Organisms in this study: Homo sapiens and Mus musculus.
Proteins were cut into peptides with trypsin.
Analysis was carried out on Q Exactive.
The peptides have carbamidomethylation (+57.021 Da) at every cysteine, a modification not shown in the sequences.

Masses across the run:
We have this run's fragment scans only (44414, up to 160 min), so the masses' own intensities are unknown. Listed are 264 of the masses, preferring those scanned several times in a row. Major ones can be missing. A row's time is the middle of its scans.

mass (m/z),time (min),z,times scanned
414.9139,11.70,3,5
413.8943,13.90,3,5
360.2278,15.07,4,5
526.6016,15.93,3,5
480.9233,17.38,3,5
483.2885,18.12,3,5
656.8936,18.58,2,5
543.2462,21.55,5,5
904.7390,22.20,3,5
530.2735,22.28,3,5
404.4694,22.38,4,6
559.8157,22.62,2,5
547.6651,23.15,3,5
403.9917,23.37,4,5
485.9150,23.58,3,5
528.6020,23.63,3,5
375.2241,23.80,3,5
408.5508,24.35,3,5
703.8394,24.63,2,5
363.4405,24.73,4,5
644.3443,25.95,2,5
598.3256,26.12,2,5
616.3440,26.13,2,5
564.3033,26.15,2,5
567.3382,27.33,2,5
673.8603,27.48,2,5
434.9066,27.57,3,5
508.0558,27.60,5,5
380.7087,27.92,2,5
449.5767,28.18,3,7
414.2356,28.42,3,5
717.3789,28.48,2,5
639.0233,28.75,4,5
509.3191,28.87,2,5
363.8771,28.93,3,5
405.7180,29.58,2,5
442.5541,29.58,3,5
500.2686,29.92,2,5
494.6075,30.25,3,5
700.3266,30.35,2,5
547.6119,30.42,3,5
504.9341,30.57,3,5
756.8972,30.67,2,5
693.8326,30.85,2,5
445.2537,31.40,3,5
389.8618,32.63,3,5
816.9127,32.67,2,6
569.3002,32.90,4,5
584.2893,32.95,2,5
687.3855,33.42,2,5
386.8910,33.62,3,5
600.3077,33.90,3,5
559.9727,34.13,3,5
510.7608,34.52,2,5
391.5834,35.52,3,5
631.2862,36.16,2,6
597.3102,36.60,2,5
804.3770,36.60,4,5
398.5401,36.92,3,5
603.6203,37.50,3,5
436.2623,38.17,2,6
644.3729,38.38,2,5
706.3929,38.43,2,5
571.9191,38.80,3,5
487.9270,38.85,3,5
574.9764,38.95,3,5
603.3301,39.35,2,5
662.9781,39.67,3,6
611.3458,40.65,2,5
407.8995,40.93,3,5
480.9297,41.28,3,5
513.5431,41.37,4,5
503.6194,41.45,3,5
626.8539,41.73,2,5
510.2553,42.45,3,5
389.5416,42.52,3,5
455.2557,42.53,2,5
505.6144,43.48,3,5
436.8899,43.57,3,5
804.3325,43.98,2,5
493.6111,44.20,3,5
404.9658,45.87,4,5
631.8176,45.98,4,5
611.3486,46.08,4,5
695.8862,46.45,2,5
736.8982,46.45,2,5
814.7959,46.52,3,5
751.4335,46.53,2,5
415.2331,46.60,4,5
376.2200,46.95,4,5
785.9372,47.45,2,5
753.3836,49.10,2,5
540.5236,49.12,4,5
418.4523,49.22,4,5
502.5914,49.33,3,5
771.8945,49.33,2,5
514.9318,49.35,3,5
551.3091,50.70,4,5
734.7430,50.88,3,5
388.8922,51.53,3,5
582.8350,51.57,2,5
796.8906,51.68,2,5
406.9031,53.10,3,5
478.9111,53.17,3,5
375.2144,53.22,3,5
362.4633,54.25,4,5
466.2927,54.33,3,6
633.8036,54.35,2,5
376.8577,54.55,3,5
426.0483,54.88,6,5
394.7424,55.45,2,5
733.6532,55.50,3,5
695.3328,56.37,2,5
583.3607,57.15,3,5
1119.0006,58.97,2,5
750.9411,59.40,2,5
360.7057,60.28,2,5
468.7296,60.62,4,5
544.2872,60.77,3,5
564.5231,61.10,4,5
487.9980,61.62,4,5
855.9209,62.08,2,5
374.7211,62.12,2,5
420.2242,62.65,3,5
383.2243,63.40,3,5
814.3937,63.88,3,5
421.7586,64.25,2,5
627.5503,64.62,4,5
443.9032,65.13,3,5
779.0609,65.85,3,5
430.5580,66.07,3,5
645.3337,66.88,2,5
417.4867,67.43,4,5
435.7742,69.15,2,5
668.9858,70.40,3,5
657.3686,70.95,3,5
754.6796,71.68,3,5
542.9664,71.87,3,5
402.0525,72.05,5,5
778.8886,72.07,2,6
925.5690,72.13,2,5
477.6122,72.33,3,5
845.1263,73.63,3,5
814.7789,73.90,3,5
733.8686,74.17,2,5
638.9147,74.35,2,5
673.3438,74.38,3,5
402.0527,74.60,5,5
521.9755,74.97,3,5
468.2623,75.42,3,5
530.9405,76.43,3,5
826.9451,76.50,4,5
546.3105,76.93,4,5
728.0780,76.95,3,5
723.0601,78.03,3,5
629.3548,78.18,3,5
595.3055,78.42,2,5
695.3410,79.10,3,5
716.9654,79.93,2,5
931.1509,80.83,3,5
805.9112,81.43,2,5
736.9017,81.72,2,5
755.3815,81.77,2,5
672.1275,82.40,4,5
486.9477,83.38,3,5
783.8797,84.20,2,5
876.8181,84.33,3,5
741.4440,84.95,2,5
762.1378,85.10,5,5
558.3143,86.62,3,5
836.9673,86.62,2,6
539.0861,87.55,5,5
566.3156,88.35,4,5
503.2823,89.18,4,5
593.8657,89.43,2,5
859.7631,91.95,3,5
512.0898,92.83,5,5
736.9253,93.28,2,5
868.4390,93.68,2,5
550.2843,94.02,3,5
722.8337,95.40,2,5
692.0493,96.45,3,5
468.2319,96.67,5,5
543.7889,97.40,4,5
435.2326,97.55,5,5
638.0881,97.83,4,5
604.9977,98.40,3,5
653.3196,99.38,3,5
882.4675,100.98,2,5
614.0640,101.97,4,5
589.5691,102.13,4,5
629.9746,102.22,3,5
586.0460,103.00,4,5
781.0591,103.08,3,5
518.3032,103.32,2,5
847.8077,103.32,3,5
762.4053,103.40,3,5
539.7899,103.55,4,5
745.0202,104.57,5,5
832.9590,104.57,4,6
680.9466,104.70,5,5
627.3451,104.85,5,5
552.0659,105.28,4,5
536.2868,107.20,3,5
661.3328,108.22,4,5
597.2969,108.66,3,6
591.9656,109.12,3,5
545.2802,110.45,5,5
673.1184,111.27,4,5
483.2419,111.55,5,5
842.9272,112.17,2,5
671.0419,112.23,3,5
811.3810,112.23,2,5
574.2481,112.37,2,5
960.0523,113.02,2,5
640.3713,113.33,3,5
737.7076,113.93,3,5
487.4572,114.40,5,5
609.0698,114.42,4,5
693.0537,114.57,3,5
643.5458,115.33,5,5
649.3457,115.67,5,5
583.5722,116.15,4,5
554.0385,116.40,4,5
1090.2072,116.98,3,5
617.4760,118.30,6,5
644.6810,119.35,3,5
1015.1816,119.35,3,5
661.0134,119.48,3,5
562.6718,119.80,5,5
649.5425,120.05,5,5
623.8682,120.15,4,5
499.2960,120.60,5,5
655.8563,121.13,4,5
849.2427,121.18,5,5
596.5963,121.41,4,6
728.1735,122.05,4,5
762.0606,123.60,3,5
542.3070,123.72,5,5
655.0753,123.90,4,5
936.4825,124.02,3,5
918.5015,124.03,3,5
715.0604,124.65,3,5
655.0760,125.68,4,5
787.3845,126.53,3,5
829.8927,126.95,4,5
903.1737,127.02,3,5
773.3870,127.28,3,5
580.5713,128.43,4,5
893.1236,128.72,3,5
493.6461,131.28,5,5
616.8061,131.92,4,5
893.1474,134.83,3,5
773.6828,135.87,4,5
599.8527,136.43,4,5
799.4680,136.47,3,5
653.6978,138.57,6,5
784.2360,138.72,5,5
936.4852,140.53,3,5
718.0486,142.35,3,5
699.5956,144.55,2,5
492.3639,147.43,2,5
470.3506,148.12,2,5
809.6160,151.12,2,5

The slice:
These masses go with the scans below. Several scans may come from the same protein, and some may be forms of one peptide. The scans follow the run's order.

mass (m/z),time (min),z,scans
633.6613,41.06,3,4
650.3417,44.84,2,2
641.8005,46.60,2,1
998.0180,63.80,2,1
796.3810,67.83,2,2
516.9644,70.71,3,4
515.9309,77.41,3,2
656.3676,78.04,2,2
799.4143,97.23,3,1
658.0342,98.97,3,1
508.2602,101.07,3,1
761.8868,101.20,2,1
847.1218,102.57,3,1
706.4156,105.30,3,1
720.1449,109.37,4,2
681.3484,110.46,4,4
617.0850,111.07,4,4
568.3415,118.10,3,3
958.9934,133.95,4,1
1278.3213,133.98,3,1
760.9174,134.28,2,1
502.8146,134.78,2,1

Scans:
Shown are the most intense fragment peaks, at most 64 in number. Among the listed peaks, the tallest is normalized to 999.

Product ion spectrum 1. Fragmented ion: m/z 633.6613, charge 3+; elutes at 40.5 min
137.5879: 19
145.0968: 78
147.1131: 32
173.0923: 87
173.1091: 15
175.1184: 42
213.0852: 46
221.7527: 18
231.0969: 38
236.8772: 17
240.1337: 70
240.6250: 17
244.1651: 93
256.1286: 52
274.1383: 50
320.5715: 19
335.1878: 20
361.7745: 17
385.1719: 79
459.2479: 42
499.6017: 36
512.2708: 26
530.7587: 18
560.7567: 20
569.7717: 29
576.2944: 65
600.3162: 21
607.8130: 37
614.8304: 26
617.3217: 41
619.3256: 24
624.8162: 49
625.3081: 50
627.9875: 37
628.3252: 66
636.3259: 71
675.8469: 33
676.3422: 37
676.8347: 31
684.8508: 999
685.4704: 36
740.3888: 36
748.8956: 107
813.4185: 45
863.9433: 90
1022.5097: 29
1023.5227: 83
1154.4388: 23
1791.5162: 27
Peak identities: y1 +R at 175.1184 | y9++ at 459.2479 | y12++ +PAE at 607.8130 | y13++ +G at 636.3259 | y14++ +P at 684.8508 | y15++ +K at 748.8956 | y16++ +E at 813.4185 | y17++ +T at 863.9433 | y17+++ at 576.2944 | b2 +TA at 173.0923 | b3 +T at 274.1383 | b6 +EKP at 628.3252 | b15++ at 740.3888 | y14-H2O++ at 675.8469 | y14-NH3++ at 676.3422 | b3-H2O at 256.1286 | b4-H2O at 385.1719 | a2 at 145.0968 | precursor-NH3+++ at 627.9875 | TE-H2O internal at 213.0852 | TE internal at 231.0969
Best candidate: TATEKPGPAEAARQASASR
Certainty: very strong, 99%
Other possibilities: none close
From: NADPH:adrenodoxin oxidoreductase, mitochondrial (FDXR, P22570)

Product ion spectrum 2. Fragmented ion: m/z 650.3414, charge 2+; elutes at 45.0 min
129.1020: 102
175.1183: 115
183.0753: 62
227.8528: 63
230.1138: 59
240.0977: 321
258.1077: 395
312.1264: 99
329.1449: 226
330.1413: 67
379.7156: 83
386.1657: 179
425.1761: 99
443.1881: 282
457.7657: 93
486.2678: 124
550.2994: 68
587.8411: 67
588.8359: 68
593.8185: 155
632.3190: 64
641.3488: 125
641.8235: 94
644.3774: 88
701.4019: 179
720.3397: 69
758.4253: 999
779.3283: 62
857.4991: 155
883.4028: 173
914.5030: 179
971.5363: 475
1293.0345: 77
Peak identities: y1 +R at 175.1183 | y7 at 644.3774 | y8 +G at 701.4019 | y9 +G at 758.4253 | y9++ at 379.7156 | y10 +V at 857.4991 | y11++ +G at 457.7657 | y12 +G at 971.5363 | y12++ at 486.2678 | y14++ +GA at 550.2994 | y15++ +S at 593.8185 | b3 +[+42.0106]-ASG at 258.1077 | b4 +A at 329.1449 | b5 +G at 386.1657 | b6 +G at 443.1881 | b2-H2O at 183.0753 | b3-H2O at 240.0977 | b6-H2O at 425.1761 | a3 at 230.1138 | precursor-NH3++ at 641.8235
Best candidate: [+42.0106]-ASGAGGVGGGGGGKIR
Certainty: very strong, 99%
Other possibilities: none close
From: Nuclear pore complex protein Nup153 (NUP153, P49790)

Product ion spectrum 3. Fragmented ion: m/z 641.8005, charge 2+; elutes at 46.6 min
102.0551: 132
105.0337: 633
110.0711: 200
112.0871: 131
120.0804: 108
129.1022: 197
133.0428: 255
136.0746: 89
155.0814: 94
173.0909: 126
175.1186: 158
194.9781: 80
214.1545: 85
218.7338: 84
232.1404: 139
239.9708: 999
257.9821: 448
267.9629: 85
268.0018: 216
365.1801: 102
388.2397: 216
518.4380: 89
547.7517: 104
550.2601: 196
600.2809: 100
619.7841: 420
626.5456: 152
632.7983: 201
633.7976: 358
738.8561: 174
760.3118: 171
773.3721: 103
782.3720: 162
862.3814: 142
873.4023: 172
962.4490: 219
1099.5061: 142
Peak identities: no ion series assigned
Best candidate: unidentified

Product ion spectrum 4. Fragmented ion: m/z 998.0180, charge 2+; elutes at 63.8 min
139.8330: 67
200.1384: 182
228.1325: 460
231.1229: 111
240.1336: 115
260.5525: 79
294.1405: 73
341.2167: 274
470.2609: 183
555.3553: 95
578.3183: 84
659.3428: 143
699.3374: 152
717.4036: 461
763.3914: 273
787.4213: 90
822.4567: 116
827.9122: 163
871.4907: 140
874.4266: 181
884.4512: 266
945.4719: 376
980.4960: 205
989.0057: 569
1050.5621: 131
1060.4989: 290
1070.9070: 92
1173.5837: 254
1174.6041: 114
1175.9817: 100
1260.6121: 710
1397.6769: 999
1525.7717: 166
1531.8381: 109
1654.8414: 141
Peak identities: y7 at 659.3428 | y8 +Q at 787.4213 | y9 +S at 874.4266 | y10 +A at 945.4719 | y11 +D at 1060.4989 | y12 +L at 1173.5837 | y13 +S at 1260.6121 | y14 +H at 1397.6769 | y14++ at 699.3374 | y15 +K at 1525.7717 | y15++ at 763.3914 | y16 +E at 1654.8414 | y16++ at 827.9122 | y17++ +L at 884.4512 | b2 +NI at 228.1325 | b3 +L at 341.2167 | b4 +E at 470.2609 | b7 +KHS at 822.4567 | b9 +LD at 1050.5621 | b6-H2O at 717.4036 | a2 at 200.1384 | precursor-H2O++ at 989.0057
Best candidate: NILEKHSLDASQGTATGPR
Certainty: very strong, 99%
Other possibilities: none close
From: Pyruvate dehydrogenase protein X component, mitochondrial (PDHX, O00330)

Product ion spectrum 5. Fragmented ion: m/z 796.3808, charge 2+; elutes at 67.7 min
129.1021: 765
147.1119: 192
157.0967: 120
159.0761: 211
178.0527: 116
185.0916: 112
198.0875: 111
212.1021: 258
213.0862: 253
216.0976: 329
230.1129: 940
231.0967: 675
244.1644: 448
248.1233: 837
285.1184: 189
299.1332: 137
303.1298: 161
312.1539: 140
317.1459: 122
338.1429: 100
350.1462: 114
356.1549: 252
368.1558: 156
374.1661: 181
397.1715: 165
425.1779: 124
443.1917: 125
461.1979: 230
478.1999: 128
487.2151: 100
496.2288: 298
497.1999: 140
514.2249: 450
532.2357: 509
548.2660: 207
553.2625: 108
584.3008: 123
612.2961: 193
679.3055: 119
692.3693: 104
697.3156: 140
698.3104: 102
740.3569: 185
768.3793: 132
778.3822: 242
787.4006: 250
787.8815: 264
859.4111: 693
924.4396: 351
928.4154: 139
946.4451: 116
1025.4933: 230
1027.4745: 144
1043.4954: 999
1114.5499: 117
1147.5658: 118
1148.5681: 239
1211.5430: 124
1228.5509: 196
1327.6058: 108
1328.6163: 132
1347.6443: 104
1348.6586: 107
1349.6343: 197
Peak identities: y1 +K at 147.1119 | y2 +P at 244.1644 | y5 +DQP at 584.3008 | b2 +TG at 159.0761 | b3 +G at 216.0976 | b4 +S at 303.1298 | b6 +SP at 487.2151 | y1-H2O at 129.1021 | b3-H2O at 198.0875 | b4-H2O at 285.1184 | b10-NH3++ at 496.2288 | precursor-NH3++ at 787.8815
Best candidate: TGGSSPETKYDQPPK
Certainty: very strong, 98%
Other possibilities: none close
From: Xylosyltransferase 1 (XYLT1, Q86Y38)

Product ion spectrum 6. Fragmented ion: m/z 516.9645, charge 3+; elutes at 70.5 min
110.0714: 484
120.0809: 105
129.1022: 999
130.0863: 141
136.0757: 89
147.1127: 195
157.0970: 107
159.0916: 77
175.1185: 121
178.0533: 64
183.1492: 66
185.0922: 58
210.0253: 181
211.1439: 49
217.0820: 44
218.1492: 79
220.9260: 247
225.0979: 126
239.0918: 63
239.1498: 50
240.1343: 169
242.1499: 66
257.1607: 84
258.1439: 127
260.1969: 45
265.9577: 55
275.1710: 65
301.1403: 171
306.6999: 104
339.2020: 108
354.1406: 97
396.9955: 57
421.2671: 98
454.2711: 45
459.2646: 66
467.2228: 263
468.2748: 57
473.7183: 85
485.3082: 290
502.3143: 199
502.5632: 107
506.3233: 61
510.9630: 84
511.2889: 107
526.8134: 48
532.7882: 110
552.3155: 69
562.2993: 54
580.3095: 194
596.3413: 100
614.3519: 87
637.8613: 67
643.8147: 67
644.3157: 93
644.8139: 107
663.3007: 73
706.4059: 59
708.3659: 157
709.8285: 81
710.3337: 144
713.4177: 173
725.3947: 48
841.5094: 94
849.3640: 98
Peak identities: y1 +K at 147.1127 | y2 +Q at 275.1710 | y4 +PL at 485.3082 | y5 +E at 614.3519 | y6 +V at 713.4177 | y7 +K at 841.5094 | y7++ at 421.2671 | y12++ at 706.4059 | b2 +HS at 225.0979 | b3 +E at 354.1406 | b4 +L at 467.2228 | b5 +L at 580.3095 | b6 +Q at 708.3659 | b8++ +KV at 468.2748 | b9++ +E at 532.7882 | b11++ +PL at 637.8613 | y1-H2O at 129.1022 | y1-NH3 at 130.0863 | y2-H2O at 257.1607 | y2-NH3 at 258.1439 | y5-H2O at 596.3413 | b5-H2O at 562.2993 | b8-H2O++ at 459.2646 | a5 at 552.3155 | precursor-H2O+++ at 510.9630 | precursor-NH3+++ at 511.2889 | PL-CO internal at 183.1492 | PL internal at 211.1439 | SE internal at 217.0820 | LQ internal at 242.1499 | PLQ internal at 339.2020 | imm(H) at 110.0714
Best candidate: HSELLQKVEPLQK
Certainty: very strong, 99%
Other possibilities: none close
From: Small ribosomal subunit protein bS1m (MRPS28, Q9Y2Q9)

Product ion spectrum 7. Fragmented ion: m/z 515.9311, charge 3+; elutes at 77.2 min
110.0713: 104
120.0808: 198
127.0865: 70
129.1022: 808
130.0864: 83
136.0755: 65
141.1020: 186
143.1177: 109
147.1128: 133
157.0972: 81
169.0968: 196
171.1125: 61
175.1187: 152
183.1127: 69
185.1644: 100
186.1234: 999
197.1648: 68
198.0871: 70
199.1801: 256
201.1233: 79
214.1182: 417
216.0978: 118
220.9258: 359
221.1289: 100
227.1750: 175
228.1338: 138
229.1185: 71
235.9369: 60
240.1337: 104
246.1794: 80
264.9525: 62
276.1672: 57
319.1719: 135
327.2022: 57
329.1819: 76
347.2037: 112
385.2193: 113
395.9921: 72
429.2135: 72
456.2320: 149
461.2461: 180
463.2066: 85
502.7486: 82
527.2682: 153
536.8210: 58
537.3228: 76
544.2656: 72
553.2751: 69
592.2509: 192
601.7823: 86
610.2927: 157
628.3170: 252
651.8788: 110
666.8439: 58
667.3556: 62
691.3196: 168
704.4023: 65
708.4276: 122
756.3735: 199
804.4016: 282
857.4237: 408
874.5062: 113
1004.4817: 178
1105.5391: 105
Peak identities: y1 +R at 175.1187 | y3 +SG at 319.1719 | y4 +H at 456.2320 | y5 +A at 527.2682 | y6 +T at 628.3170 | y7 +Q at 756.3735 | y8 +T at 857.4237 | y8++ at 429.2135 | y9 +F at 1004.4817 | y9++ at 502.7486 | y10 +T at 1105.5391 | y10++ at 553.2751 | y11++ +N at 610.2927 | b2 +NV at 214.1182 | b3 +I at 327.2022 | y10-H2O++ at 544.2656 | y11-NH3++ at 601.7823 | a2 at 186.1234 | NT-H2O internal at 198.0871 | NT internal at 216.0978 | IN internal at 228.1338 | INT internal at 329.1819 | imm(H) at 110.0713 | imm(F) at 120.0808
Best candidate: NVINTFTQTAHSGR
Certainty: very strong, 99%
Other possibilities: none close
From: NADPH:adrenodoxin oxidoreductase, mitochondrial (FDXR, P22570)

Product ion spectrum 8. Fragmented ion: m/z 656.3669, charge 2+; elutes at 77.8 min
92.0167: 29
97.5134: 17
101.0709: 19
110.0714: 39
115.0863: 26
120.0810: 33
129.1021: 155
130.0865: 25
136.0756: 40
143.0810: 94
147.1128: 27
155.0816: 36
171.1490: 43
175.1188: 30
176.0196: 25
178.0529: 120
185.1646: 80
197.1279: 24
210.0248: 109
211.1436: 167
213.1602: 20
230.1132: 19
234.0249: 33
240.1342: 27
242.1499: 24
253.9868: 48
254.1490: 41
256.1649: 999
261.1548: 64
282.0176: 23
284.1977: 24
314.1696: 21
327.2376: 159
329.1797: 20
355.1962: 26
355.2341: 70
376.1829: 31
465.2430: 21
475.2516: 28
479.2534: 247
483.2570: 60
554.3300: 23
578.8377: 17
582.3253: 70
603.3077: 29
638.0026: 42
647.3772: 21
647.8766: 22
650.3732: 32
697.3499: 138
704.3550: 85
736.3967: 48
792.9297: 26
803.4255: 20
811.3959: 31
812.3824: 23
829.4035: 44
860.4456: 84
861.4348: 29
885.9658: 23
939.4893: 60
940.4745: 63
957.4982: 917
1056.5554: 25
Peak identities: y1 +K at 147.1128 | y2 +N at 261.1548 | y3 +D at 376.1829 | y4 +V at 475.2516 | y5 +Q at 603.3077 | y6 +T at 704.3550 | y7 +V at 803.4255 | y8 +G at 860.4456 | y9 +P at 957.4982 | y9++ at 479.2534 | y10 +V at 1056.5554 | b2 +AA at 143.0810 | b3 +L at 256.1649 | b4 +V at 355.2341 | y1-H2O at 129.1021 | y1-NH3 at 130.0865 | y9-H2O at 939.4893 | y9-NH3 at 940.4745 | a2 at 115.0863 | a4 at 327.2376 | PG internal at 155.0816 | LV-CO internal at 185.1646 | VP internal at 197.1279 | LV internal at 213.1602 | TQ internal at 230.1132 | VPG internal at 254.1490 | ALV internal at 284.1977 | VTQ internal at 329.1797 | PGVT internal at 355.1962 | PGVTQ internal at 483.2570 | PGVTQV internal at 582.3253 | imm(Q) at 101.0709
Best candidate: AALVPGVTQVDNK
Certainty: very strong, 99%
Other possibilities: none close
From: Ribosome assembly protein METTL17, mitochondrial (METTL17, Q9H7H0)

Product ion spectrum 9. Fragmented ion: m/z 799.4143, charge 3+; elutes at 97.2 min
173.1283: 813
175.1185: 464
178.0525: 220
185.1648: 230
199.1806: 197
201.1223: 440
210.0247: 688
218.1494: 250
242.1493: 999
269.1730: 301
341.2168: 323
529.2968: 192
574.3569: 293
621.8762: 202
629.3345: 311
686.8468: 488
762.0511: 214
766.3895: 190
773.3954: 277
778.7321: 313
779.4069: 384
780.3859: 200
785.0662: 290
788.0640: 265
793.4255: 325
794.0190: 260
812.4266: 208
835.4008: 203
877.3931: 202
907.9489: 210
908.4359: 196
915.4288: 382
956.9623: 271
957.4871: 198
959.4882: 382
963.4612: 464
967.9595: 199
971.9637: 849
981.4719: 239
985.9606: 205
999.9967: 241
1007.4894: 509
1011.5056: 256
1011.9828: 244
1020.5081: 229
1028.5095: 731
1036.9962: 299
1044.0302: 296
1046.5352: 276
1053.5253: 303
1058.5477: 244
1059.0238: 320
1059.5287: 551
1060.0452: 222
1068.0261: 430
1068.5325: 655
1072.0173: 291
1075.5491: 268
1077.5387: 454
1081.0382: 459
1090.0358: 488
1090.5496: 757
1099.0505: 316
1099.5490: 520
Peak identities: y1 +R at 175.1185 | y8++ at 529.2968 | y10++ +AE at 629.3345 | y11++ +D at 686.8468 | y15++ at 907.9489 | y16++ +Q at 971.9637 | y17++ +L at 1028.5095 | b2 +IQ at 242.1493 | b3 +V at 341.2168 | y14-NH3++ at 835.4008 | y16-NH3++ at 963.4612
Best candidate: IQVLQQQADDAEERAERLQR
Certainty: strong, 90%
Other possibilities: none close
From: Isoform 2 of Tropomyosin alpha-3 chain (TPM3, P06753-2) (or a close relative)

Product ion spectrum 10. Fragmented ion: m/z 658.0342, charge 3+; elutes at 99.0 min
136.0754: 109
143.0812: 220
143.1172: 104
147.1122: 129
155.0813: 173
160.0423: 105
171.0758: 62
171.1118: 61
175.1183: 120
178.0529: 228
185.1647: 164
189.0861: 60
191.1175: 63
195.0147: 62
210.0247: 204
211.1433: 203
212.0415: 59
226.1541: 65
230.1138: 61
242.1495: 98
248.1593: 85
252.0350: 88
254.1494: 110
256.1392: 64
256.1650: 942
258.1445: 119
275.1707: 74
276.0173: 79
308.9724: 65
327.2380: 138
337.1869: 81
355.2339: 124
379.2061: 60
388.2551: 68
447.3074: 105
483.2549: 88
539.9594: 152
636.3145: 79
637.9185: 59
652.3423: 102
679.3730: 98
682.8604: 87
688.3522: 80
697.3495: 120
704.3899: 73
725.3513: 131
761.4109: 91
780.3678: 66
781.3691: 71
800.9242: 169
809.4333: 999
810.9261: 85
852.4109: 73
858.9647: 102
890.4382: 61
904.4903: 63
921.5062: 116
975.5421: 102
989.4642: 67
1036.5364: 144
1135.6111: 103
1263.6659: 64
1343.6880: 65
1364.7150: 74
Compared with scan 8, the neutral mass is about 660.36 Da heavier. Shared peaks include scan 8's b2, b3, b4 and y1. Moved by the same mass: scan 8's y2 to 921.5062 (y8 here), y3 to 1036.5364 (y9 here), y4 to 1135.6111 (y10 here), y5 to 1263.6659 (y11 here), y6 to 1364.7150 (y12 here).
Peak identities: y1 +K at 147.1122 | y2 +Q at 275.1707 | y3 +L at 388.2551 | y6 +SGF at 679.3730 | y8 +NK at 921.5062 | y9 +D at 1036.5364 | y10 +V at 1135.6111 | y11 +Q at 1263.6659 | y12 +T at 1364.7150 | y12++ at 682.8604 | y15++ +PGV at 809.4333 | y16++ +V at 858.9647 | b2 +AA at 143.0812 | b3 +L at 256.1650 | b4 +V at 355.2339 | y2-NH3 at 258.1445 | y8-NH3 at 904.4903 | y15-NH3++ at 800.9242 | a4 at 327.2380 | PG internal at 155.0813 | TQ internal at 230.1138 | LQ internal at 242.1495 | VPG internal at 254.1494 | PGVTQ internal at 483.2549
Best candidate: AALVPGVTQVDNKSGFLQK
Certainty: very strong, 99%
Other possibilities: none close
From: Ribosome assembly protein METTL17, mitochondrial (METTL17, Q9H7H0)

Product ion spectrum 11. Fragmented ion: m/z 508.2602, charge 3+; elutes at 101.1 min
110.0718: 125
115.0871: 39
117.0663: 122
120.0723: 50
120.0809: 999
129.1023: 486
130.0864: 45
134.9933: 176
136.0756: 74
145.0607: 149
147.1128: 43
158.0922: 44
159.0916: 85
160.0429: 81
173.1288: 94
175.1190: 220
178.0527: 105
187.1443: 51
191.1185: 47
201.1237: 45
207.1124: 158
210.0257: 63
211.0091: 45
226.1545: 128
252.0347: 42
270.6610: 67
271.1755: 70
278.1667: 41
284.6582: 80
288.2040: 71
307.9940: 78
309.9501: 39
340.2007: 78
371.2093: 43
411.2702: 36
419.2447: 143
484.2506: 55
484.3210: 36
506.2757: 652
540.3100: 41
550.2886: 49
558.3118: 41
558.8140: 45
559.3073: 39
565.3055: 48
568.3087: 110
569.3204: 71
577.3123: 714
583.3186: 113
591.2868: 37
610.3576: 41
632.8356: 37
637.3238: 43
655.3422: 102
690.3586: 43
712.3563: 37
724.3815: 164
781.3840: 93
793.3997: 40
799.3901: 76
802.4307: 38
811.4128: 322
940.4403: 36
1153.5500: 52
Peak identities: y1 +R at 175.1190 | y2 +L at 288.2040 | y3 +M at 419.2447 | y4 +S at 506.2757 | y5 +A at 577.3123 | y6 +F at 724.3815 | y7 +S at 811.4128 | b2 +GS at 145.0607 | b5 +PKN at 484.2506 | b6 +V at 583.3186 | b7 +E at 712.3563 | b8 +S at 799.3901 | y1-NH3 at 158.0922 | y2-NH3 at 271.1755 | y5-H2O at 559.3073 | y7-H2O at 793.3997 | b6-H2O at 565.3055 | b8-H2O at 781.3840 | a2 at 117.0663 | PK internal at 226.1545 | PKN internal at 340.2007 | PKNVE internal at 568.3087 | PKNVES internal at 655.3422 | imm(F) at 120.0809
Best candidate: GSPKNVESFASMLR
Certainty: very strong, 99%
Other possibilities: none close
From: Small ribosomal subunit protein bS1m (MRPS28, Q9Y2Q9)

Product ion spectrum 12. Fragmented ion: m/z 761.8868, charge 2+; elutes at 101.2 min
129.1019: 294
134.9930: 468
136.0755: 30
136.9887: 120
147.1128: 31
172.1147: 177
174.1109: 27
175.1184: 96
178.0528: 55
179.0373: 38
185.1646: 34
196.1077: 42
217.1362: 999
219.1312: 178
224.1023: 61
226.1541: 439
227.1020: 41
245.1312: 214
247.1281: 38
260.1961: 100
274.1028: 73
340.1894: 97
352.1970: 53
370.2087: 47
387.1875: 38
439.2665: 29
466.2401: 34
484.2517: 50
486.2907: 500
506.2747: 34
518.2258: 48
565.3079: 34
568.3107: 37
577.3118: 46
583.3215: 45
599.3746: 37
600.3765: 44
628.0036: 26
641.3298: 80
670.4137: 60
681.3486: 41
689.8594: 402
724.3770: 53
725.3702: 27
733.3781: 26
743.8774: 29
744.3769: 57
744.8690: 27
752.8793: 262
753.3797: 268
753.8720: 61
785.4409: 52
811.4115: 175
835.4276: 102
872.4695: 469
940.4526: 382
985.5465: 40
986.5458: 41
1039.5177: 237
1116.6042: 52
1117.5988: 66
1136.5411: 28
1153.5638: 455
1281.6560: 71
The same neutral mass as scan 11, at another charge and at about the same time. Recurring here: scan 11's b5, b6, y1, y4, y5, y6 and y7.
Peak identities: y1 +R at 175.1184 | y4 +SML at 506.2747 | y5 +A at 577.3118 | y6 +F at 724.3770 | y7 +S at 811.4115 | y8 +E at 940.4526 | y9 +V at 1039.5177 | y10 +N at 1153.5638 | y11 +K at 1281.6560 | y11++ at 641.3298 | y12++ +P at 689.8594 | y13++ +S at 733.3781 | b4 at 370.2087 | b5 +N at 484.2517 | b6 +V at 583.3215 | y10-NH3 at 1136.5411 | y12-NH3++ at 681.3486 | b3-H2O at 224.1023 | b4-H2O at 352.1970 | b5-H2O at 466.2401 | b6-H2O at 565.3079 | precursor-H2O++ at 752.8793 | precursor-NH3++ at 753.3797 | PKNV internal at 439.2665 | PKNVE internal at 568.3107
Best candidate: GSPKNVESFASMLR
Certainty: very strong, 99%
Other possibilities: none close
From: Small ribosomal subunit protein bS1m (MRPS28, Q9Y2Q9)

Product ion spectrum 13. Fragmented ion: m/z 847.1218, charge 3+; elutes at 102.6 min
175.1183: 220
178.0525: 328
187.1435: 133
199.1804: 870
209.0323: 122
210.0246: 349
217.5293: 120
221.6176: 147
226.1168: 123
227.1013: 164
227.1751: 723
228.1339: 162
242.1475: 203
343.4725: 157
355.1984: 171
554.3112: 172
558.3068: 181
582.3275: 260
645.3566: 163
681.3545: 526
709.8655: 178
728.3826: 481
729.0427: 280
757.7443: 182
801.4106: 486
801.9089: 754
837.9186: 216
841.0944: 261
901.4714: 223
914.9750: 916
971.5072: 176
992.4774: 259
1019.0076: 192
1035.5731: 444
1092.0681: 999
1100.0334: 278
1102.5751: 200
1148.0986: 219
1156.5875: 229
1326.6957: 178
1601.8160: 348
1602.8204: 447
Peak identities: y14 at 1601.8160 | y14++ at 801.4106 | y17++ +GGI at 914.9750 | y18++ +L at 971.5072 | y21++ +PGS at 1092.0681 | y21+++ at 728.3826 | y22++ +E at 1156.5875 | b2 +LL at 227.1751 | a2 at 199.1804 | LGG internal at 228.1339 | PGSL internal at 355.1984 | y14++ 13C at 801.9089 | y14 13C at 1602.8204
Best candidate: LLEPGSLGGIPSPAKSEEQKMIEK with an M+1 precursor
Certainty: weak, 60%
Other possibilities: none close
From: Mitochondrial import inner membrane translocase subunit Tim22 (TIMM22, Q9Y584), if the peptide is right

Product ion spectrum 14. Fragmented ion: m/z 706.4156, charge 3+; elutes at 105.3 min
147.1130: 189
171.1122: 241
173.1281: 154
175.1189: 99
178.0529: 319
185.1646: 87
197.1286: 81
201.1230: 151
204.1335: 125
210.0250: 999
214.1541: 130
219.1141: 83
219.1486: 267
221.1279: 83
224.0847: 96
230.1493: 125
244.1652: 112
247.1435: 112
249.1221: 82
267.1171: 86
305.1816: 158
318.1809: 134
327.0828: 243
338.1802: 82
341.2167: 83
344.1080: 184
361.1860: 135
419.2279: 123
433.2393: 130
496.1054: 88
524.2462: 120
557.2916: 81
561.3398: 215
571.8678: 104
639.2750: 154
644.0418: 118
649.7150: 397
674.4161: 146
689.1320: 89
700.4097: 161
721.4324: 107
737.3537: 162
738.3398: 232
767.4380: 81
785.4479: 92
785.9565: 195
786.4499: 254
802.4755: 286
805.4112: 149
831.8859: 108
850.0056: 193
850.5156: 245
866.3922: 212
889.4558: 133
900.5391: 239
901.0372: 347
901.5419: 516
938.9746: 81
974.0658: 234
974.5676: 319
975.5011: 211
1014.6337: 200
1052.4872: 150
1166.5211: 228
Peak identities: y1 +K at 147.1130 | y2 +G at 204.1335 | y3 +T at 305.1816 | y4 +Q at 433.2393 | y5 +K at 561.3398 | y6 +L at 674.4161 | y7 +Q at 802.4755 | y8 +V at 901.5419 | y9 +L at 1014.6337 | y10++ +K at 571.8678 | y13++ +DAL at 721.4324 | y14++ +E at 785.9565 | y15++ +K at 850.0056 | y16++ +T at 900.5391 | y17++ +F at 974.0658 | y17+++ at 649.7150 | b2 +GI at 171.1122 | b3 +F at 318.1809 | b4 +T at 419.2279 | b9 at 975.5011 | y7-NH3 at 785.4479 | precursor-H2O+++ at 700.4097 | LVQ internal at 341.2167 | y16++ 13C at 901.0372 | y17++ 13C at 974.5676
Best candidate: GIFTKEDALKLVQLKQTGK
Certainty: very strong, 99%
Other possibilities: none close
From: Pyruvate dehydrogenase protein X component, mitochondrial (PDHX, O00330)

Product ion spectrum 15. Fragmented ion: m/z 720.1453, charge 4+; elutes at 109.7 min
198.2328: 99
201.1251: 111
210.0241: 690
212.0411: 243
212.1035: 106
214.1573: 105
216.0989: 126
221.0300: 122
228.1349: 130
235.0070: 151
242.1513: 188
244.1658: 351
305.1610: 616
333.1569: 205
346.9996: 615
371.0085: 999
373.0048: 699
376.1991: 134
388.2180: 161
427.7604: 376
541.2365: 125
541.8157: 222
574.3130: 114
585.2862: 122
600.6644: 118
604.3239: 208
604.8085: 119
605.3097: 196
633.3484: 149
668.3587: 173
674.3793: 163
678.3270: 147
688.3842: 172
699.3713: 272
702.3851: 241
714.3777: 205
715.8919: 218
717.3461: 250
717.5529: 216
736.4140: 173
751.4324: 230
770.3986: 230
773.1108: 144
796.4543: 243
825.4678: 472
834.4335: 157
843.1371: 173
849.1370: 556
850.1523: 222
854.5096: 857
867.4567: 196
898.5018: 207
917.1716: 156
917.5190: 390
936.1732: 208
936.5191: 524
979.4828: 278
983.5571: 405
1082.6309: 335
Peak identities: y2 +PK at 244.1658 | y4 +GS at 388.2180 | y8 at 854.5096 | y8++ at 427.7604 | y9 +E at 983.5571 | y10 +V at 1082.6309 | y10++ at 541.8157 | y21+++ at 796.4543 | y22+++ +S at 825.4678 | y23+++ +A at 849.1370 | y25+++ +GF at 917.1716 | y26+++ +G at 936.1732 | y26++++ at 702.3851 | b4 at 333.1569 | b15++ at 770.3986 | b16++ +Q at 834.4335 | a4 at 305.1610 | precursor-NH3++++ at 715.8919
Best candidate: AGGFASALERHSELLQKVEPLQKGSPK
Certainty: strong, 90%
Other possibilities: none close
From: Small ribosomal subunit protein bS1m (MRPS28, Q9Y2Q9)

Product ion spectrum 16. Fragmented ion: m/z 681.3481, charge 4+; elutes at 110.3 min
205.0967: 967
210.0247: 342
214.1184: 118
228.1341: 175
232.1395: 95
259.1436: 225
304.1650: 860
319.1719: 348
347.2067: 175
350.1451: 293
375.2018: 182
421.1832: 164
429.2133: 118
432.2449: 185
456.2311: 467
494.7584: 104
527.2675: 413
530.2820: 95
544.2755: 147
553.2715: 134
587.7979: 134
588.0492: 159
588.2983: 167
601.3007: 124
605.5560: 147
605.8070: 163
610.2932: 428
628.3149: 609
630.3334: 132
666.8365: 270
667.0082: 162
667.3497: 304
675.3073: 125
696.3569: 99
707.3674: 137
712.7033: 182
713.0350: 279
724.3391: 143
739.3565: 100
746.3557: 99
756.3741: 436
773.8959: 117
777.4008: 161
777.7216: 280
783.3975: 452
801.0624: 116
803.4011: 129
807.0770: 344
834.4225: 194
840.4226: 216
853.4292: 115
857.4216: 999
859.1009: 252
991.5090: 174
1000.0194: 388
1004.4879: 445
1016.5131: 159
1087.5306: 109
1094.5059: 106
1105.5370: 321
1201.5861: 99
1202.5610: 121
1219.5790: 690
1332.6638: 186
Against scan 7, the neutral mass is about 1176.59 Da heavier. The peaks in common include that scan's y6, y7, y8, y8++, y9, y10, y10++ and y11++.
Peak identities: y2 +GR at 232.1395 | y3 +S at 319.1719 | y4 +H at 456.2311 | y5 +A at 527.2675 | y6 +T at 628.3149 | y7 +Q at 756.3741 | y8 +T at 857.4216 | y8++ at 429.2133 | y9 +F at 1004.4879 | y10 +T at 1105.5370 | y10++ at 553.2715 | y11 +N at 1219.5790 | y11++ at 610.2932 | y12 +I at 1332.6638 | y12++ at 666.8365 | y18++ at 1000.0194 | y19+++ +H at 712.7033 | y21+++ +PD at 783.3975 | y22+++ +A at 807.0770 | y22++++ at 605.5560 | y24+++ +GV at 859.1009 | b2 +FG at 205.0967 | b3 +V at 304.1650 | b4 +A at 375.2018 | b7 +PDH at 724.3391 | y10-H2O at 1087.5306 | y11-NH3 at 1202.5610 | y13-H2O++ at 707.3674 | y18-NH3++ at 991.5090 | a4 at 347.2067 | NV internal at 214.1184 | IN internal at 228.1341 | PDH internal at 350.1451 | APDH internal at 421.1832 | PDHPEV internal at 675.3073 | y22++++ 13C at 605.8070 | y19+++ 13C at 713.0350
Best candidate: FGVAPDHPEVKNVINTFTQTAHSGR
Certainty: very strong, 99%
Other possibilities: none close
From: NADPH:adrenodoxin oxidoreductase, mitochondrial (FDXR, P22570)

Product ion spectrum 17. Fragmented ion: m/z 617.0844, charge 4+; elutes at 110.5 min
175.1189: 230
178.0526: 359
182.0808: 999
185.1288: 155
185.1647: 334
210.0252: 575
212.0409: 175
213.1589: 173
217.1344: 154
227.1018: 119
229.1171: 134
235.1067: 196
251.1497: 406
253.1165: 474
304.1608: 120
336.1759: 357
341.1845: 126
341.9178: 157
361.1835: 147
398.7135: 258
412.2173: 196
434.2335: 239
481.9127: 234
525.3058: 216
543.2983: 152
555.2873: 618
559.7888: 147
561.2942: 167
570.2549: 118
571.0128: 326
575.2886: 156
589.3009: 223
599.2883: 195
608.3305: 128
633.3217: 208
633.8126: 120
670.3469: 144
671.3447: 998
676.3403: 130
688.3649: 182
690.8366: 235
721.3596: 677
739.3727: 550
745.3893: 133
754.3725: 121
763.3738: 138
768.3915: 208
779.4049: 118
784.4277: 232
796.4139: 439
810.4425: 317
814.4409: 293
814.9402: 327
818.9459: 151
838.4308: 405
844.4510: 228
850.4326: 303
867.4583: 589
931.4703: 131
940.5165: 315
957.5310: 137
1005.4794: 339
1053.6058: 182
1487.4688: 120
Peak identities: y1 +R at 175.1189 | y3 +EG at 361.1835 | y6 +PNV at 671.3447 | y6++ at 336.1759 | y7 +I at 784.4277 | y9 +GV at 940.5165 | y10 +L at 1053.6058 | y15++ at 814.4409 | y15+++ at 543.2983 | b5 at 555.2873 | b7 +PS at 739.3727 | b8 +V at 838.4308 | b11++ +PFD at 599.2883 | b16+++ at 561.2942 | b21+++ at 745.3893 | b7-H2O at 721.3596 | b12-H2O++ at 633.8126 | a8 at 810.4425 | PFDSKL internal at 688.3649 | y15++ 13C at 814.9402
Best candidate: SRPVDPSVPFDSKLGVIPNVEGR
Certainty: very strong, 99%
Other possibilities: none close
From: NADPH:adrenodoxin oxidoreductase, mitochondrial (FDXR, P22570)

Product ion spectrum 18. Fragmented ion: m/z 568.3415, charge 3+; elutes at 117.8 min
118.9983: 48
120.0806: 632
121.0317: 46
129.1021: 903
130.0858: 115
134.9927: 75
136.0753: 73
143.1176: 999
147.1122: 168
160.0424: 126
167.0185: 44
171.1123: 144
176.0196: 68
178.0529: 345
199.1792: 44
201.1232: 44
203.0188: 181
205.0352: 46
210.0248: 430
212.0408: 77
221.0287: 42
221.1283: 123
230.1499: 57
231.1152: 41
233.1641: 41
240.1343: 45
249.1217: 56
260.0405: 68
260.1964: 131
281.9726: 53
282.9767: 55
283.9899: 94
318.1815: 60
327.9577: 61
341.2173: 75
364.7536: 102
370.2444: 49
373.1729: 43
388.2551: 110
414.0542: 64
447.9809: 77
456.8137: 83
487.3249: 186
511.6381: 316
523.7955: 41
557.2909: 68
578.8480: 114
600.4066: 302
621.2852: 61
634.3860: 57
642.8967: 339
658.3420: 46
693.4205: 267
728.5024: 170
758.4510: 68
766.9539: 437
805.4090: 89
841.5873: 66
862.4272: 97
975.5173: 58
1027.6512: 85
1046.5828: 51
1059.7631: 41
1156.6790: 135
Relative to scan 14, the neutral mass is about 414.22 Da lighter. Shared peaks include that scan's b2, b3, b9 and y1. Moved by the same mass, divided by the ion's charge: scan 14's y6 to 260.1964 (y2 here), y7 to 388.2551 (y3 here), y8 to 487.3249 (y4 here), y9 to 600.4066 (y5 here), y10++ to 364.7536 (y6++ here).
Peak identities: y1 +K at 147.1122 | y2 +L at 260.1964 | y3 +Q at 388.2551 | y4 +V at 487.3249 | y5 +L at 600.4066 | y6 +K at 728.5024 | y6++ at 364.7536 | y7 +L at 841.5873 | y8++ +A at 456.8137 | y9 +D at 1027.6512 | y10 +E at 1156.6790 | y10++ at 578.8480 | y11++ +K at 642.8967 | y12++ +T at 693.4205 | y13++ +F at 766.9539 | y13+++ at 511.6381 | b2 +GI at 171.1123 | b3 +F at 318.1815 | b8 at 862.4272 | b9 +L at 975.5173 | y1-H2O at 129.1021 | y1-NH3 at 130.0858 | y3-H2O at 370.2444 | y11-NH3++ at 634.3860 | y13-NH3++ at 758.4510 | a2 at 143.1176 | FT-CO internal at 221.1283 | TK internal at 230.1499 | FT internal at 249.1217 | LVQ internal at 341.2173 | KED internal at 373.1729 | imm(F) at 120.0806
Best candidate: GIFTKEDALKLVQLK
Certainty: very strong, 99%
Other possibilities: none close
From: Pyruvate dehydrogenase protein X component, mitochondrial (PDHX, O00330)

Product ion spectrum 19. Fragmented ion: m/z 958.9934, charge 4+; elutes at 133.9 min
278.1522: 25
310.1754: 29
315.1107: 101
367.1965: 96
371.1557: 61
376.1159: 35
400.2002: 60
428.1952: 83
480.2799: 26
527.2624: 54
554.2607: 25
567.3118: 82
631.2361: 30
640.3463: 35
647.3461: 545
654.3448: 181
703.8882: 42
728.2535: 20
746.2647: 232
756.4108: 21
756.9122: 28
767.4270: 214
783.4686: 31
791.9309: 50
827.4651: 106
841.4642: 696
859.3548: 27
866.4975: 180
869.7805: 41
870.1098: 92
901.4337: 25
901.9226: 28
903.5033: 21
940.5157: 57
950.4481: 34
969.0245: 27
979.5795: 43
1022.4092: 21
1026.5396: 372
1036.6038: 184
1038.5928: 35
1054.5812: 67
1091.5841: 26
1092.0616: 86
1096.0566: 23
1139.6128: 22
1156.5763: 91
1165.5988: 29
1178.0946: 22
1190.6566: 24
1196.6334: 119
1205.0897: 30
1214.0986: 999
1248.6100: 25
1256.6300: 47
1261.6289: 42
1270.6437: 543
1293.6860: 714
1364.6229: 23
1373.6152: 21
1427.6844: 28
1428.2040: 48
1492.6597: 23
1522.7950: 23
Peak identities: y2 +YK at 310.1754 | y3 +G at 367.1965 | y4 +I at 480.2799 | y5 +S at 567.3118 | y6 +S at 654.3448 | y7 +L at 767.4270 | y8 +V at 866.4975 | y9 +L at 979.5795 | y10 +G at 1036.6038 | y11 +C at 1196.6334 | y12 +P at 1293.6860 | y12++ at 647.3461 | y13++ +L at 703.8882 | b7 at 783.4686 | b10 +GVD at 1054.5812 | b14++ at 756.4108 | b15++ +A at 791.9309 | b16++ +V at 841.4642 | b18++ +PT at 940.5157 | b19++ +G at 969.0245 | b20++ +D at 1026.5396 | b21++ +M at 1092.0616 | b22++ +E at 1156.5763 | b23++ +D at 1214.0986 | b24++ +L at 1270.6437 | b27++ +PCG at 1427.6844 | b23-H2O++ at 1205.0897 | b24-H2O++ at 1261.6289 | PCG internal at 315.1107 | PTGD internal at 371.1557 | DME internal at 376.1159 | LPCG internal at 428.1952 | PCGLV internal at 527.2624 | PTGDME internal at 631.2361 | PCGLVL internal at 640.3463 | b14++ 13C at 756.9122
Best candidate: LAVTRLEGVDEATRAVPTGDMEDLPCGLVLSSIGYK
Certainty: very strong, 99%
Other possibilities: none close
From: NADPH:adrenodoxin oxidoreductase, mitochondrial (FDXR, P22570)

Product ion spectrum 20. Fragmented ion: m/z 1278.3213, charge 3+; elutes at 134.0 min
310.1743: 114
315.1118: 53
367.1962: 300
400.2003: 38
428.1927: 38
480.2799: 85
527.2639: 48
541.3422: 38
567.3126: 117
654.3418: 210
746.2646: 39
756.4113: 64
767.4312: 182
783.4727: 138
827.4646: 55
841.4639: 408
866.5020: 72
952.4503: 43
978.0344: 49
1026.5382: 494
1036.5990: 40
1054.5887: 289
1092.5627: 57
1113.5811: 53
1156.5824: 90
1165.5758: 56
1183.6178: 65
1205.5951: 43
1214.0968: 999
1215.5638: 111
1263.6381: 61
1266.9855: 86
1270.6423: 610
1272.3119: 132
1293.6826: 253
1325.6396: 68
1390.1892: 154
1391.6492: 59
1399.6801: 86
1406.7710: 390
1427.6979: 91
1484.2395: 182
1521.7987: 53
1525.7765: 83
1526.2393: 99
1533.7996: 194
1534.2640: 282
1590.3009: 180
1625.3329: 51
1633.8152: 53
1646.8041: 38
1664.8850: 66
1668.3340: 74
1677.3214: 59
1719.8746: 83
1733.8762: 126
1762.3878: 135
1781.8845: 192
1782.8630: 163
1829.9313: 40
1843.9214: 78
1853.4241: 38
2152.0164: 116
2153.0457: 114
The same neutral mass as scan 19, in a different charge state and at about the same time. Shared peaks include that scan's y3, y4, y5, y6, y7, y8, y10 and y12.
Peak identities: y2 +YK at 310.1743 | y3 +G at 367.1962 | y4 +I at 480.2799 | y5 +S at 567.3126 | y6 +S at 654.3418 | y7 +L at 767.4312 | y8 +V at 866.5020 | y10 +GL at 1036.5990 | y12 +PC at 1293.6826 | y13 +L at 1406.7710 | y14 +D at 1521.7987 | y16 +ME at 1781.8845 | y20 at 2152.0164 | y25++ at 1325.6396 | y26++ +E at 1390.1892 | y31++ at 1646.8041 | b5 at 541.3422 | b7 +LE at 783.4727 | b10 +GVD at 1054.5887 | b11 +E at 1183.6178 | b14++ +ATR at 756.4113 | b16++ +AV at 841.4639 | b20++ at 1026.5382 | b22++ +ME at 1156.5824 | b23++ +D at 1214.0968 | b24++ +L at 1270.6423 | b27++ +PCG at 1427.6979 | b28++ +L at 1484.2395 | b30++ +VL at 1590.3009 | b31++ +S at 1633.8152 | b32++ +S at 1677.3214 | b33++ +I at 1733.8762 | b34++ +G at 1762.3878 | b35++ +Y at 1843.9214 | b16-NH3 at 1664.8850 | b23-NH3++ at 1205.5951 | b31-NH3++ at 1625.3329 | b32-H2O++ at 1668.3340 | precursor-H2O+++ at 1272.3119 | PCG internal at 315.1118 | LPCG internal at 428.1927 | PCGLV internal at 527.2639
Best candidate: LAVTRLEGVDEATRAVPTGDMEDLPCGLVLSSIGYK
Certainty: very strong, 99%
Other possibilities: none close
From: NADPH:adrenodoxin oxidoreductase, mitochondrial (FDXR, P22570)

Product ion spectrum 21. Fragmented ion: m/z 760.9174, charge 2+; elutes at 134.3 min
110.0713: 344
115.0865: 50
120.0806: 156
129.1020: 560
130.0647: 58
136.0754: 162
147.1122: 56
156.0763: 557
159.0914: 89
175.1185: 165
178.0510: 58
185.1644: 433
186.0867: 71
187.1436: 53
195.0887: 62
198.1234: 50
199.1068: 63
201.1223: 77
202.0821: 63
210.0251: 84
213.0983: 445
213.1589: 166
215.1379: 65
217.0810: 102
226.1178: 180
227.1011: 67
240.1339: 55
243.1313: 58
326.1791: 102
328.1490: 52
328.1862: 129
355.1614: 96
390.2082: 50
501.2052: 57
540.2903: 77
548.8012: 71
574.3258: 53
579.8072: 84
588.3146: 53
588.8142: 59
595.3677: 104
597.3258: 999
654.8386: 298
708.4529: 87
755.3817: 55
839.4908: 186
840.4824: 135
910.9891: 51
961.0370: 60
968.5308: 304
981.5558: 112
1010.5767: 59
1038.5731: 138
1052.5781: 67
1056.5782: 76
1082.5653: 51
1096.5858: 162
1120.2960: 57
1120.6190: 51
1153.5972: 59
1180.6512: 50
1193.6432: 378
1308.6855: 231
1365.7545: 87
Peak identities: y1 +H at 156.0763 | y2 +G at 213.0983 | y3 +L at 326.1791 | y5 +RL at 595.3677 | y6 +L at 708.4529 | y7 +M at 839.4908 | y8 +E at 968.5308 | y9 +Q at 1096.5858 | y9++ at 548.8012 | y10 +P at 1193.6432 | y10++ at 597.3258 | y11 +D at 1308.6855 | y11++ at 654.8386 | b2 +LV at 213.1589 | b3 +D at 328.1862 | b9 at 1082.5653 | b12 +LLG at 1365.7545 | y2-H2O at 195.0887 | y9-NH3++ at 540.2903 | y10-H2O++ at 588.3146 | y10-NH3++ at 588.8142 | a2 at 185.1644 | PQ-CO internal at 198.1234 | PQ internal at 226.1178 | PQE internal at 355.1614 | PQEMLR internal at 755.3817 | imm(H) at 110.0713
Best candidate: LVDPQEMLRLLGH
Certainty: very strong, 99%
Other possibilities: none close
From: NADPH:adrenodoxin oxidoreductase, mitochondrial (FDXR, P22570)

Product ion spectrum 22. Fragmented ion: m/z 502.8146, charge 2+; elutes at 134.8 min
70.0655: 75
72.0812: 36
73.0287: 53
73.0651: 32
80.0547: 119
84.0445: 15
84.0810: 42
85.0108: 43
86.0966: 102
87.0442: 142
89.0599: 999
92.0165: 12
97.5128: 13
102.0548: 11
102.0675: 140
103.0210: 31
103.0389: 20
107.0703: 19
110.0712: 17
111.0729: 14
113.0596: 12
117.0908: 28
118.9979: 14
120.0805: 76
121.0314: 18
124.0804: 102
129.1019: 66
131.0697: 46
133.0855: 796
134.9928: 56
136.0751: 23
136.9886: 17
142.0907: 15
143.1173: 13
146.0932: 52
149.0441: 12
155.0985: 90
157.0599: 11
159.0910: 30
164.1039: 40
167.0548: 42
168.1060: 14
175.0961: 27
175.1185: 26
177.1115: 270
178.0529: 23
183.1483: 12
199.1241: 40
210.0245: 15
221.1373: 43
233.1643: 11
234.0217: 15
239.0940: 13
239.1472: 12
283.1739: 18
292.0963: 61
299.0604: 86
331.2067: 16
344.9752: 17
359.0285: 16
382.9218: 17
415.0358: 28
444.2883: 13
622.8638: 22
Peak identities: no ion series assigned
Best candidate: unassigned

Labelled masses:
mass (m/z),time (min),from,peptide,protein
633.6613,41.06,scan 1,TATEKPGPAEAARQASASR,FDXR
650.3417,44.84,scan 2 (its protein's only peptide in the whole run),[+42.0106]-ASGAGGVGGGGGGKIR,NUP153 (rests on one peptide)
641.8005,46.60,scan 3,not assigned,-
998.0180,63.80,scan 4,NILEKHSLDASQGTATGPR,PDHX
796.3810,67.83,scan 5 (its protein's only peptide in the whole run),TGGSSPETKYDQPPK,XYLT1 (rests on one peptide)
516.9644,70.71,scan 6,HSELLQKVEPLQK,MRPS28
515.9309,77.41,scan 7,NVINTFTQTAHSGR,FDXR
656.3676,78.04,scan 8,AALVPGVTQVDNK,METTL17
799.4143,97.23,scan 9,IQVLQQQADDAEERAERLQR,TPM3 (or a close relative)
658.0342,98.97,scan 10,AALVPGVTQVDNKSGFLQK,METTL17
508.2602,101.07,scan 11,GSPKNVESFASMLR,MRPS28
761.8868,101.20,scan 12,GSPKNVESFASMLR,MRPS28
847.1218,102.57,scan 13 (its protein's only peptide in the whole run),LLEPGSLGGIPSPAKSEEQKMIEK with an M+1 precursor (uncertain),"TIMM22, if the peptide is right (rests on one peptide)"
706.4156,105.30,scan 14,GIFTKEDALKLVQLKQTGK,PDHX
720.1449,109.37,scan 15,AGGFASALERHSELLQKVEPLQKGSPK,MRPS28
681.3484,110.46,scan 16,FGVAPDHPEVKNVINTFTQTAHSGR,FDXR
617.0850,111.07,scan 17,SRPVDPSVPFDSKLGVIPNVEGR,FDXR
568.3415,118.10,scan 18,GIFTKEDALKLVQLK,PDHX
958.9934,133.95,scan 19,LAVTRLEGVDEATRAVPTGDMEDLPCGLVLSSIGYK,FDXR
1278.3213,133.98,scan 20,LAVTRLEGVDEATRAVPTGDMEDLPCGLVLSSIGYK,FDXR
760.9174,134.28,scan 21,LVDPQEMLRLLGH,FDXR
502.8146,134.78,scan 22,not assigned,-

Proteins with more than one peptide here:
- Scans 1, 7, 16, 17, 19, 20 and 21: 6 peptides of NADPH:adrenodoxin oxidoreductase, mitochondrial (FDXR, P22570). These scans cover residues 80-104, 283-301, 328-386 and 479-491 of its 491 residues.
- Scans 4, 14 and 18: 3 peptides of Pyruvate dehydrogenase protein X component, mitochondrial (PDHX, O00330). These scans cover residues 190-227 of its 501 residues.
- Scans 6, 11, 12 and 15: 3 peptides of Small ribosomal subunit protein bS1m (MRPS28, Q9Y2Q9). These scans cover residues 49-85 of its 187 residues.
- Scans 8 and 10: 2 peptides of Ribosome assembly protein METTL17, mitochondrial (METTL17, Q9H7H0). These scans cover residues 28-46 of its 456 residues.